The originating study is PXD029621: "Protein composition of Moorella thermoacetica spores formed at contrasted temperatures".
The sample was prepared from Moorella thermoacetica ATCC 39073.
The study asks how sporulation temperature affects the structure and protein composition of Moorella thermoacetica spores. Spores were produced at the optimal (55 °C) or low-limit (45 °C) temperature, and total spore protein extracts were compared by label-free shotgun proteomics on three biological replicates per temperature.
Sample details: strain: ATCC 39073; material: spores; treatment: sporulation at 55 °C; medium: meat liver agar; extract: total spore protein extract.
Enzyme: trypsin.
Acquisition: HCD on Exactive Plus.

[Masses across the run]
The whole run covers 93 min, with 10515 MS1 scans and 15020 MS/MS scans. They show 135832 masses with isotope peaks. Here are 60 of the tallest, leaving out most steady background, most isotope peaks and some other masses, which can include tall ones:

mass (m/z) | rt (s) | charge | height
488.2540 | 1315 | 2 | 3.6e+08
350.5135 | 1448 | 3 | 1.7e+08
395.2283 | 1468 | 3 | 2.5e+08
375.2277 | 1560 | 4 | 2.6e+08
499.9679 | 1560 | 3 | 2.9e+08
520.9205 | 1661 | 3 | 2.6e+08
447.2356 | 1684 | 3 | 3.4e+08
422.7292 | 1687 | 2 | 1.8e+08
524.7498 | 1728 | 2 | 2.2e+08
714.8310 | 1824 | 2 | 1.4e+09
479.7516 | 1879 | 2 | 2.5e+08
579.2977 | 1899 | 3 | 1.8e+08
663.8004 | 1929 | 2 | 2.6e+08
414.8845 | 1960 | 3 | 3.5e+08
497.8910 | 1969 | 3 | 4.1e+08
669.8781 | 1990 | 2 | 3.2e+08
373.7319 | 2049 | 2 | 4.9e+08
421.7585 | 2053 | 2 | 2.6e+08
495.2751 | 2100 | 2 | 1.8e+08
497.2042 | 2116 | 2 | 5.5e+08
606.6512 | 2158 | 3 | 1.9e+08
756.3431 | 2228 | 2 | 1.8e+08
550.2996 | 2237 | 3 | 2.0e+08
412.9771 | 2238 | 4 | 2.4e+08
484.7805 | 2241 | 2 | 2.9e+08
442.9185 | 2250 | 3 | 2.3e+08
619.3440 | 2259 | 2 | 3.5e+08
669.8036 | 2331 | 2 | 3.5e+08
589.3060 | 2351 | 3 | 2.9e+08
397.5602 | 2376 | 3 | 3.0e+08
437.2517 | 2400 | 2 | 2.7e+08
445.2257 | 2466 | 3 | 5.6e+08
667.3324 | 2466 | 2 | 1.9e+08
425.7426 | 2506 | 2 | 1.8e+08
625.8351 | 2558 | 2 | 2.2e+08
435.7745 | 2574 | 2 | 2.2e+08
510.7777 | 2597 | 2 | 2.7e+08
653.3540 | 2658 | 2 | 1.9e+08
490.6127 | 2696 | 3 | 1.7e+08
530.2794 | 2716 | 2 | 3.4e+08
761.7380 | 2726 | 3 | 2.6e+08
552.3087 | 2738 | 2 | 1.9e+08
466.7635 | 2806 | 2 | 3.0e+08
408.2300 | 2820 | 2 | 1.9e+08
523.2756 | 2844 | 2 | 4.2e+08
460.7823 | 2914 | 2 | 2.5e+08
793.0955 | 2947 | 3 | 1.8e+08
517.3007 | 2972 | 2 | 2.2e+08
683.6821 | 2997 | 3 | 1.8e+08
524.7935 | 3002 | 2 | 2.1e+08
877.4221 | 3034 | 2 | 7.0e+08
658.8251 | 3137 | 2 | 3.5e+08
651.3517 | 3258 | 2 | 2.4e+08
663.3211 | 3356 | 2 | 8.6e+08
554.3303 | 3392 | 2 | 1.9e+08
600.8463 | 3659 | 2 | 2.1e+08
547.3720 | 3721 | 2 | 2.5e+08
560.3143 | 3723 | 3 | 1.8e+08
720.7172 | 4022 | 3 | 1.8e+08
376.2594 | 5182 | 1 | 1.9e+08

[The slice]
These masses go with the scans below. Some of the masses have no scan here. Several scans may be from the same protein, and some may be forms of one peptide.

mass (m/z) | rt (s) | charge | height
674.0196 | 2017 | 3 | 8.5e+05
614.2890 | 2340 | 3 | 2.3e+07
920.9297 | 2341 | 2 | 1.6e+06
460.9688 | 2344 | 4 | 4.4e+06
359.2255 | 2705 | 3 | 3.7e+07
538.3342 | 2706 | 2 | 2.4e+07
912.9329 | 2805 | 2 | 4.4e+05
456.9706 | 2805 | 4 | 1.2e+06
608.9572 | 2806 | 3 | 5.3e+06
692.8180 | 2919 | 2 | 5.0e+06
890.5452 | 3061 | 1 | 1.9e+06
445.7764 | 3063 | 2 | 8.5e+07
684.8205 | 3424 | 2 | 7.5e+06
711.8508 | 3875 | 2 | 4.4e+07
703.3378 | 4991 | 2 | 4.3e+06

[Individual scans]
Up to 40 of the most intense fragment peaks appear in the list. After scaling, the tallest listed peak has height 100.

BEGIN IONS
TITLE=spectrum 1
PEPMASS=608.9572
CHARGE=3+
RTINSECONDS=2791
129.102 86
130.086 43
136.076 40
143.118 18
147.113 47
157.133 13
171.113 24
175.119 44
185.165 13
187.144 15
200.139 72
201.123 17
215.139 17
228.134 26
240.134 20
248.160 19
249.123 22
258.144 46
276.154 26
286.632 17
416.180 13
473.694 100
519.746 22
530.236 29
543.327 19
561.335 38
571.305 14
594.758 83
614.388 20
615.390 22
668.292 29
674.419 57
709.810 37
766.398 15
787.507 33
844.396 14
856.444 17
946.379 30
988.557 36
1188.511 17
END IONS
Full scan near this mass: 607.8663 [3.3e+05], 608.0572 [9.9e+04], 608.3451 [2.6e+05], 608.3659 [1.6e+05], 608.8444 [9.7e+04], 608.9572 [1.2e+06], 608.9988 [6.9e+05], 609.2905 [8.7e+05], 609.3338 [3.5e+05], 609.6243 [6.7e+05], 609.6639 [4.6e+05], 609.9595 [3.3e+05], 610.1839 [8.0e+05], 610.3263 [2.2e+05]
Assigned peaks: 147.113 is y1 +K | 276.154 is y2 +E | 766.398 is y6 | 844.396 is y13²⁺ | 286.632 is b4²⁺ | 416.180 is b6²⁺ +MQ | 946.379 is b7 +D | 473.694 is b7²⁺ | 530.236 is b8²⁺ +I | 1188.511 is b9 +E | 594.758 is b9²⁺ | 668.292 is b10²⁺ +F | 129.102 is y1-H2O | 130.086 is y1-NH3 | 258.144 is y2-H2O | 709.810 is b11-H2O²⁺ | 187.144 is internal TI-CO | 215.139 is internal TI | 249.123 is internal FT | 136.076 is immonium Y
Ranking: {"HYRDMQDIEFTIEK": 0.99}

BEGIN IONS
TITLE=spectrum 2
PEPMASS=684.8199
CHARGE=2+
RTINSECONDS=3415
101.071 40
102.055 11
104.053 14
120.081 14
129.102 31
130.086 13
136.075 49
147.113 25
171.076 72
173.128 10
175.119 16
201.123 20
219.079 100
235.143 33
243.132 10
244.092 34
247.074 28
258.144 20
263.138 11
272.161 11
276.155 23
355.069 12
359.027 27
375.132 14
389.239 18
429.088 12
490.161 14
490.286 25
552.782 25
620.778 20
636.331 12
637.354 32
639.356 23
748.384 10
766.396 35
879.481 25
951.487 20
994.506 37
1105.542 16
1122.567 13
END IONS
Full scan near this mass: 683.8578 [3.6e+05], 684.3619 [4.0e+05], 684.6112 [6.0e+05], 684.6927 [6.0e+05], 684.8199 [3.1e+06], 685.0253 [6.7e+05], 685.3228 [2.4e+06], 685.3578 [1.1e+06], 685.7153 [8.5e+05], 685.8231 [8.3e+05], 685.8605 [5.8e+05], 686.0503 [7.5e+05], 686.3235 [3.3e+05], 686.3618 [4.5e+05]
Compared with scan 1, the neutral mass is about 456.22 Da lighter. The peaks in common include that scan's y1, y2 and y6. Shifted by that mass: scan 1's b7 to 490.161 (b4 here).
Assigned peaks: 147.113 is y1 +K | 276.155 is y2 +E | 389.239 is y3 +I | 490.286 is y4 +T | 637.354 is y5 +F | 766.396 is y6 +E | 879.481 is y7 +I | 994.506 is y8 +D | 1122.567 is y9 +Q | 247.074 is b2 +DM | 375.132 is b3 +Q | 490.161 is b4 +D | 129.102 is y1-H2O | 130.086 is y1-NH3 | 258.144 is y2-H2O | 748.384 is y6-H2O | 1105.542 is y9-NH3 | 552.782 is y9-H2O²⁺ | 219.079 is a2 | 243.132 is internal IE | 244.092 is internal QD | 101.071 is immonium Q | 102.055 is immonium E | 104.053 is immonium M | 120.081 is immonium F
Ranking: {"DMQDIEFTIEK": 0.99}

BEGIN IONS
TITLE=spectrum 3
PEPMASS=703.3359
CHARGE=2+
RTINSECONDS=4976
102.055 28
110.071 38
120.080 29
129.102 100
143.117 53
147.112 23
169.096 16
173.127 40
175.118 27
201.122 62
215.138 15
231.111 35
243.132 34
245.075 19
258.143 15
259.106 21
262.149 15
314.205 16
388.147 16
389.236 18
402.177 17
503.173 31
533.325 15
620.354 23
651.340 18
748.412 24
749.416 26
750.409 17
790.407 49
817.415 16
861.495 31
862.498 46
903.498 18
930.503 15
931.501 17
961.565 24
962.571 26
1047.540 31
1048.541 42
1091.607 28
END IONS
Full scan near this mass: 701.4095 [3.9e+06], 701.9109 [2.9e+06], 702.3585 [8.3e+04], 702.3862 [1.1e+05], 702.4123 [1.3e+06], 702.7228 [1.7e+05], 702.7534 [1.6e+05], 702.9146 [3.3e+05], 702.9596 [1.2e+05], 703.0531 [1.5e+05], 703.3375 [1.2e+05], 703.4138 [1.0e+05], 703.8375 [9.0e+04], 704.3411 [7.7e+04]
Assigned peaks: 147.112 is y1 +K | 389.236 is y3 +LE | 790.407 is y6 +C(+57.02)QL | 903.498 is y7 +I | 259.106 is b2 +(-17.03)-QF | 388.147 is b3 +E | 503.173 is b4 +D | 129.102 is y1-H2O | 258.143 is y2-H2O | 231.111 is a2 | 402.177 is internal IC(+57.02)Q | 102.055 is immonium E | 120.080 is immonium F
Ranking: {"(-17.03)-QFEDIC(+57.02)QLLEK": 0.99}
Probable co-eluting peptide: FRGDLDLLKPALDFLESR (3+), giving 175.118 is y1 | 262.149 is y2 | 651.340 is y5 | 817.415 is b7 | 930.503 is b8 | 1047.540 is y9

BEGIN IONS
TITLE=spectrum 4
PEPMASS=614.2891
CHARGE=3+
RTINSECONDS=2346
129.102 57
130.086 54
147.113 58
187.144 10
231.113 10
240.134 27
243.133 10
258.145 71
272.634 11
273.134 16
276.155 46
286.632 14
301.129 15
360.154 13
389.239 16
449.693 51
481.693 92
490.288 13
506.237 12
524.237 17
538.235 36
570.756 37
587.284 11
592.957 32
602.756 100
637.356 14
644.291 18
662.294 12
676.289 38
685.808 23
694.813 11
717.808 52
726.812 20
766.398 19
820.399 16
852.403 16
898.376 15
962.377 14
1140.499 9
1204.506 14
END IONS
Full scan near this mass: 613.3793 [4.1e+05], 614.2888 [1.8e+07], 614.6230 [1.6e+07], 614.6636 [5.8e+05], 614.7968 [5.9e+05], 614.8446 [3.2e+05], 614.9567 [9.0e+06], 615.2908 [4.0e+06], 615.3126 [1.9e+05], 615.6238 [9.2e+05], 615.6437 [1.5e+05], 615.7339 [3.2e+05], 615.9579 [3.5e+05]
Against scan 1, this peptide measures about 16.00 Da heavier. Recurring here: that scan's b4²⁺, y1, y2 and y6. Shifted by that mass, divided by the ion's charge: scan 1's b7 to 962.377, b7²⁺ to 481.693, b8²⁺ to 538.235, b9 to 1204.506, b9²⁺ to 602.756.
Assigned peaks: 147.113 is y1 +K | 276.155 is y2 +E | 389.239 is y3 +I | 490.288 is y4 +T | 637.356 is y5 +F | 766.398 is y6 +E | 852.403 is y13²⁺ | 301.129 is b2 +HY | 286.632 is b4²⁺ +RD | 360.154 is b5²⁺ +M(+15.99) | 962.377 is b7 +QD | 481.693 is b7²⁺ | 538.235 is b8²⁺ +I | 1204.506 is b9 +E | 602.756 is b9²⁺ | 676.289 is b10²⁺ +F | 726.812 is b11²⁺ +T | 129.102 is y1-H2O | 130.086 is y1-NH3 | 258.145 is y2-H2O | 820.399 is y13-CH4SO²⁺ | 898.376 is b7-CH4SO | 1140.499 is b9-CH4SO | 717.808 is b11-H2O²⁺ | 273.134 is a2 | 592.957 is parent-CH4SO³⁺ | 243.133 is internal IE
Ranking: {"HYRDM(+15.99)QDIEFTIEK": 0.99}

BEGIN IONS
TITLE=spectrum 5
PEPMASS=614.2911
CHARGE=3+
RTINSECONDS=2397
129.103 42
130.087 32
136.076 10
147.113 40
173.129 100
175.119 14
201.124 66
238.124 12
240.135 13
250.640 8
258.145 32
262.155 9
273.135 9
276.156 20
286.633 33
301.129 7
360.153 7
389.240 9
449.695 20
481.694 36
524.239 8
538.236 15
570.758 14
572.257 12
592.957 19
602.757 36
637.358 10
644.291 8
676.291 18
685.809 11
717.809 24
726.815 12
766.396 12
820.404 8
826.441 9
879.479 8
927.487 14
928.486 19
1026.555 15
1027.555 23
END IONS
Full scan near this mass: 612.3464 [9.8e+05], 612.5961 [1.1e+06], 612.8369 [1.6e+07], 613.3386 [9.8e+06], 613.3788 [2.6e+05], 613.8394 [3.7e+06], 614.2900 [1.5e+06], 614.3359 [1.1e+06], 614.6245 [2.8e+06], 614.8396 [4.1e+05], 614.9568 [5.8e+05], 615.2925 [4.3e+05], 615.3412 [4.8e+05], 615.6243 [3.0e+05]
The same precursor as scan 4. Recurring here: that scan's b9²⁺, b10²⁺, b11²⁺, y1, y2, y3, y5 and y6.
Assigned peaks: 147.113 is y1 +K | 276.156 is y2 +E | 389.240 is y3 +I | 637.358 is y5 +FT | 766.396 is y6 +E | 879.479 is y7 +I | 301.129 is b2 +HY | 572.257 is b4 +RD | 286.633 is b4²⁺ | 360.153 is b5²⁺ +M(+15.99) | 481.694 is b7²⁺ +QD | 538.236 is b8²⁺ +I | 602.757 is b9²⁺ +E | 676.291 is b10²⁺ +F | 726.815 is b11²⁺ +T | 129.103 is y1-H2O | 130.087 is y1-NH3 | 258.145 is y2-H2O | 717.809 is b11-H2O²⁺ | 273.135 is a2 | 592.957 is parent-CH4SO³⁺ | 136.076 is immonium Y
Ranking: {"HYRDM(+15.99)QDIEFTIEK": 0.99}

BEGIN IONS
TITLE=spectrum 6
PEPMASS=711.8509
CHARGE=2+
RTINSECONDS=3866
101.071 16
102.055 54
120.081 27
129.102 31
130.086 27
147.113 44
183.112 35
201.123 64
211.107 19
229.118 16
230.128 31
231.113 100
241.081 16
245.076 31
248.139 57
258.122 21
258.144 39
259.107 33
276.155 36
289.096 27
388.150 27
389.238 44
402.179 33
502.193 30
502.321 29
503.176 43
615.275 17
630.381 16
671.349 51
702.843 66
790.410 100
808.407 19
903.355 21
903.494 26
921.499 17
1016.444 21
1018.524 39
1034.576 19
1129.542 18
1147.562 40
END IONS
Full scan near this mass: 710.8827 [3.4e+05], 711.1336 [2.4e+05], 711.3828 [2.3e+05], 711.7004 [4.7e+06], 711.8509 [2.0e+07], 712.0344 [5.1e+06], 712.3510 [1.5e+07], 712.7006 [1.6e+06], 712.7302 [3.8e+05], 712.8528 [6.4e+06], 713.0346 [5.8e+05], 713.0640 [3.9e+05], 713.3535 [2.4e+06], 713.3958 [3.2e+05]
Compared with scan 3, this peptide measures about 17.03 Da heavier. The peaks in common include that scan's y1, y3, y6 and y7.
Assigned peaks: 147.113 is y1 +K | 276.155 is y2 +E | 389.238 is y3 +L | 502.321 is y4 +L | 630.381 is y5 +Q | 790.410 is y6 +C(+57.02) | 903.494 is y7 +I | 1018.524 is y8 +D | 129.102 is y1-H2O | 130.086 is y1-NH3 | 258.144 is y2-H2O | 258.122 is b2-H2O | 259.107 is b2-NH3 | 388.150 is b3-NH3 | 502.193 is b4-H2O | 503.176 is b4-NH3 | 615.275 is b5-H2O | 1016.444 is b8-H2O | 1129.542 is b9-H2O | 101.071 is a1 | 248.139 is a2 | 702.843 is parent-H2O²⁺ | 201.123 is internal DI-CO | 229.118 is internal DI | 245.076 is internal ED | 289.096 is internal C(+57.02)Q | 402.179 is internal IC(+57.02)Q | 102.055 is immonium E | 120.081 is immonium F
Ranking: {"QFEDIC(+57.02)QLLEK": 0.99}

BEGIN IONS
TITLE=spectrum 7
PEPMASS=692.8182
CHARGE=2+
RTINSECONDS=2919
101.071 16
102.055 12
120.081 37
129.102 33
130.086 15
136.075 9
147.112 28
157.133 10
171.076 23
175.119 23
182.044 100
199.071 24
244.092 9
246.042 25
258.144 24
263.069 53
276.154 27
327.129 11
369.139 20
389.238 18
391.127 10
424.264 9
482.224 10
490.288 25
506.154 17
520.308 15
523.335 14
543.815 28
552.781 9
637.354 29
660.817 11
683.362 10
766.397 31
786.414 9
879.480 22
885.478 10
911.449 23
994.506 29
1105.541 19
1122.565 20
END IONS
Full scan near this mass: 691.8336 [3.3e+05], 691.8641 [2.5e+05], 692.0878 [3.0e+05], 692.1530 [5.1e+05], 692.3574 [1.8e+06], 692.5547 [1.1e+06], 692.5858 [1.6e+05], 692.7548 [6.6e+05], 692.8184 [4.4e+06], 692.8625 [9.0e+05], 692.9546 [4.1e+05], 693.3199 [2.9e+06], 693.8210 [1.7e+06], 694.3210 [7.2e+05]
Relative to scan 2, this peptide measures about 16.00 Da heavier. Shared peaks include that scan's y2, y3, y4, y5, y6, y7, y8 and y9. Moved by the same mass: scan 2's b2 to 263.069, b3 to 391.127, b4 to 506.154.
Assigned peaks: 147.112 is y1 +K | 276.154 is y2 +E | 389.238 is y3 +I | 490.288 is y4 +T | 637.354 is y5 +F | 766.397 is y6 +E | 879.480 is y7 +I | 994.506 is y8 +D | 1122.565 is y9 +Q | 263.069 is b2 +DM(+15.99) | 391.127 is b3 +Q | 506.154 is b4 +D | 129.102 is y1-H2O | 130.086 is y1-NH3 | 258.144 is y2-H2O | 1105.541 is y9-NH3 | 552.781 is y9-H2O²⁺ | 199.071 is b2-CH4SO | 327.129 is b3-CH4SO | 660.817 is parent-CH4SO²⁺ | 244.092 is internal QD | 101.071 is immonium Q | 102.055 is immonium E | 120.081 is immonium F
Ranking: {"DM(+15.99)QDIEFTIEK": 0.99}

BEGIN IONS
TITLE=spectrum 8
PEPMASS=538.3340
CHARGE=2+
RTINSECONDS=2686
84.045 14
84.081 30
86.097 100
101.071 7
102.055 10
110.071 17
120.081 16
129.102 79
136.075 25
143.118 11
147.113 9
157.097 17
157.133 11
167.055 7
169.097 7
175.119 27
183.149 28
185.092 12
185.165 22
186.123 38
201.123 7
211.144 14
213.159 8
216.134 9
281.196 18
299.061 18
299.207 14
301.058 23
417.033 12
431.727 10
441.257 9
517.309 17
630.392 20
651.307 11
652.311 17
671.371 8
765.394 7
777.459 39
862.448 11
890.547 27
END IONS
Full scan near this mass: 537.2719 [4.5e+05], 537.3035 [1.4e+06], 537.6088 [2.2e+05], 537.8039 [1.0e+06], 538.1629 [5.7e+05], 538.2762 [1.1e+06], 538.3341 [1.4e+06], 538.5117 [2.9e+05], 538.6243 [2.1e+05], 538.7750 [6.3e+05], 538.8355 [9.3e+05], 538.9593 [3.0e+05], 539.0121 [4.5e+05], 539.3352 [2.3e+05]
Assigned peaks: 175.119 is y1 +R | 517.309 is y4 +LQT | 630.392 is y5 +I | 777.459 is y6 +F | 890.547 is y7 +L | 186.123 is b2 +GK | 299.207 is b3 +L | 169.097 is b2-NH3 | 281.196 is b3-H2O | 84.045 is immonium Q-NH3 | 84.081 is immonium K-NH3 | 86.097 is immonium L/I | 101.071 is immonium Q | 120.081 is immonium F
Ranking: {"GKLFILQTR": 0.99}

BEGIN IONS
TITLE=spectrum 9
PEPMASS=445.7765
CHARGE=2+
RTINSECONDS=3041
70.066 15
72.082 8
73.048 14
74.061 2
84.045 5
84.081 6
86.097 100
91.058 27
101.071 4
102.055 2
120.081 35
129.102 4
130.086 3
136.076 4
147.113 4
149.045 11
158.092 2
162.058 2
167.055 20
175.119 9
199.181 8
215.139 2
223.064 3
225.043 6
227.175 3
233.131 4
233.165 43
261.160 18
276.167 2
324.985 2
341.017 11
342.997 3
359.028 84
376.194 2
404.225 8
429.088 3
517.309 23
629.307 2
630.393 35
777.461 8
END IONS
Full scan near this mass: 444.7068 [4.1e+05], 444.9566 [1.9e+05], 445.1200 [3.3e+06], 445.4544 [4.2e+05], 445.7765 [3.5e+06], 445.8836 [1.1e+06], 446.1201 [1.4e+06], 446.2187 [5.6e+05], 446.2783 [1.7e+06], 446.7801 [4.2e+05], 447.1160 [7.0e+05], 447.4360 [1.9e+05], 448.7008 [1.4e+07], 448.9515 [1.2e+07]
Compared with scan 8, this peptide measures about 185.11 Da lighter. Recurring here: scan 8's y1, y4, y5 and y6.
Assigned peaks: 175.119 is y1 +R | 276.167 is y2 +T | 404.225 is y3 +Q | 517.309 is y4 +L | 630.393 is y5 +I | 777.461 is y6 +F | 261.160 is b2 +LF | 158.092 is y1-NH3 | 233.165 is a2 | 199.181 is internal IL-CO | 227.175 is internal IL | 74.061 is immonium T | 84.045 is immonium Q-NH3 | 86.097 is immonium L/I | 101.071 is immonium Q | 120.081 is immonium F
Ranking: {"LFILQTR": 0.99}

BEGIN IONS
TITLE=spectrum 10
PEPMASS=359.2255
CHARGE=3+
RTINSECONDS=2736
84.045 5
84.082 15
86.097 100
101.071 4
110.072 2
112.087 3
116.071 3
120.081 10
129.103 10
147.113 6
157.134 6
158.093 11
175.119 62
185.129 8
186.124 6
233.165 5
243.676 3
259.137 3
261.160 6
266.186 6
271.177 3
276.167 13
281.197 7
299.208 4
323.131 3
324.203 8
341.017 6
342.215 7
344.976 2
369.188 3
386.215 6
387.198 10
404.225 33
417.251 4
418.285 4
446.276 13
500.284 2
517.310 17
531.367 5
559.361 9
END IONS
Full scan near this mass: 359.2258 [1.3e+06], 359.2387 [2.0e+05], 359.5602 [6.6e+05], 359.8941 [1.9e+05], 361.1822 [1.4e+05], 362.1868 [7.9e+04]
Same neutral mass as scan 8, at another charge. Recurring here: scan 8's b2, b3, y1 and y4.
Assigned peaks: 175.119 is y1 +R | 276.167 is y2 +T | 404.225 is y3 +Q | 517.310 is y4 +L | 186.124 is b2 +GK | 299.208 is b3 +L | 446.276 is b4 +F | 559.361 is b5 +I | 158.093 is y1-NH3 | 259.137 is y2-NH3 | 386.215 is y3-H2O | 387.198 is y3-NH3 | 500.284 is y4-NH3 | 281.197 is b3-H2O | 271.177 is b5-H2O²⁺ | 418.285 is a4 | 531.367 is a5 | 233.165 is internal LF-CO | 261.160 is internal LF | 84.045 is immonium Q-NH3 | 84.082 is immonium K-NH3 | 86.097 is immonium L/I | 101.071 is immonium Q | 112.087 is immonium R-NH3 | 120.081 is immonium F
Ranking: {"GKLFILQTR": 0.99}

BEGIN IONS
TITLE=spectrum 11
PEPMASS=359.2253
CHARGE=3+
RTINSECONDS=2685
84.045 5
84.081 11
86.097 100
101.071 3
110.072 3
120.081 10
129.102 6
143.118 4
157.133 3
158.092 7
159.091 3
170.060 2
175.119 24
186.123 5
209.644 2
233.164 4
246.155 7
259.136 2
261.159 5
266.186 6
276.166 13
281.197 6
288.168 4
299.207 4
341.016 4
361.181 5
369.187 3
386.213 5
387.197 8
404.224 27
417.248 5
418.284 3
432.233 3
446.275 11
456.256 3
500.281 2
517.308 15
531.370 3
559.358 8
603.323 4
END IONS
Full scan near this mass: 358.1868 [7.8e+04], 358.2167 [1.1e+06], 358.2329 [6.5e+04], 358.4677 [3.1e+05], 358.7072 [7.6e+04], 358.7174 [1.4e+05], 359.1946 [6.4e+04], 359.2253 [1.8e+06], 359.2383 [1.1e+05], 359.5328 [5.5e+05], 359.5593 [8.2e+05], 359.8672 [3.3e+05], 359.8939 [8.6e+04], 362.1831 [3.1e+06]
The same precursor as scan 10. The peaks in common include scan 10's b2, b3, b4, b5, y1, y2, y3 and y4.
Assigned peaks: 175.119 is y1 +R | 276.166 is y2 +T | 404.224 is y3 +Q | 517.308 is y4 +L | 186.123 is b2 +GK | 299.207 is b3 +L | 446.275 is b4 +F | 559.358 is b5 +I | 158.092 is y1-NH3 | 259.136 is y2-NH3 | 386.213 is y3-H2O | 387.197 is y3-NH3 | 500.281 is y4-NH3 | 281.197 is b3-H2O | 233.164 is internal LF-CO | 261.159 is internal LF | 84.045 is immonium Q-NH3 | 84.081 is immonium K-NH3 | 86.097 is immonium L/I | 101.071 is immonium Q | 120.081 is immonium F
Ranking: {"GKLFILQTR": 0.99}

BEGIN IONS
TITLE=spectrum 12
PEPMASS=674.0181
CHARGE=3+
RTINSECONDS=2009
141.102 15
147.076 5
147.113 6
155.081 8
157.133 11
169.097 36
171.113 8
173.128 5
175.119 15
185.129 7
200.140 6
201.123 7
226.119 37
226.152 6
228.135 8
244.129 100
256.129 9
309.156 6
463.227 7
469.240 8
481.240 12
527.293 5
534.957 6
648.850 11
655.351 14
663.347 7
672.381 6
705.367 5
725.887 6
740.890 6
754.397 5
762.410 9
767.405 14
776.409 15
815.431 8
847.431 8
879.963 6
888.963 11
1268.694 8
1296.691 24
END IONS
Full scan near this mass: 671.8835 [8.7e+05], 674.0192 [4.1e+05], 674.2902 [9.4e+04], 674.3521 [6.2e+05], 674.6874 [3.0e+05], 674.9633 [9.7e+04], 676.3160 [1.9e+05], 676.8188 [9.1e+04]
Assigned peaks: 175.119 is y1 +R | 663.347 is y5 | 847.431 is y14²⁺ | 815.431 is y14-CH4SO²⁺ | 171.113 is a2
Ranking: {"TPKPISSLKEEM(+15.99)PEVYR": 0.60}

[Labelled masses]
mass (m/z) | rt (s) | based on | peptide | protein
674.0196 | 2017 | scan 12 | TPKPISSLKEEM(+15.99)PEVYR (uncertain) | Pyruvate, phosphate dikinase (Q2RKV2), if the peptide is right
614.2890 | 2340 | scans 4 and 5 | HYRDM(+15.99)QDIEFTIEK | Pyruvate, phosphate dikinase (Q2RKV2)
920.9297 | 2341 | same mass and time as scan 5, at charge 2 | HYRDM(+15.99)QDIEFTIEK | Pyruvate, phosphate dikinase (Q2RKV2)
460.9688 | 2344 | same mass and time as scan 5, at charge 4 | HYRDM(+15.99)QDIEFTIEK | Pyruvate, phosphate dikinase (Q2RKV2)
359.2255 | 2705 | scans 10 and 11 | GKLFILQTR | Pyruvate, phosphate dikinase (Q2RKV2)
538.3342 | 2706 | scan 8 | GKLFILQTR | Pyruvate, phosphate dikinase (Q2RKV2)
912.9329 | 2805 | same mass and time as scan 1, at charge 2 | HYRDMQDIEFTIEK | Pyruvate, phosphate dikinase (Q2RKV2)
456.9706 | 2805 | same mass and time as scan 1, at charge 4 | HYRDMQDIEFTIEK | Pyruvate, phosphate dikinase (Q2RKV2)
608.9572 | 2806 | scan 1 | HYRDMQDIEFTIEK | Pyruvate, phosphate dikinase (Q2RKV2)
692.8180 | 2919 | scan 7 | DM(+15.99)QDIEFTIEK | Pyruvate, phosphate dikinase (Q2RKV2)
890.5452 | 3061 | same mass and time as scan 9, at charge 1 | LFILQTR | Pyruvate, phosphate dikinase (Q2RKV2)
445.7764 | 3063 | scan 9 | LFILQTR | Pyruvate, phosphate dikinase (Q2RKV2)
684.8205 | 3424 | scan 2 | DMQDIEFTIEK | Pyruvate, phosphate dikinase (Q2RKV2)
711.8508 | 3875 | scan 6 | QFEDIC(+57.02)QLLEK | Pyruvate, phosphate dikinase (Q2RKV2)
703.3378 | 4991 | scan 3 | (-17.03)-QFEDIC(+57.02)QLLEK | Pyruvate, phosphate dikinase (Q2RKV2)

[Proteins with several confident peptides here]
- Scans 1, 2, 3, 4, 5, 6, 7, 8, 9, 10 and 11: 5 peptides of Pyruvate, phosphate dikinase (Moth_0607, Q2RKV2). These scans cover residues 305-338 of its 884 residues. Scan 12 may belong here too.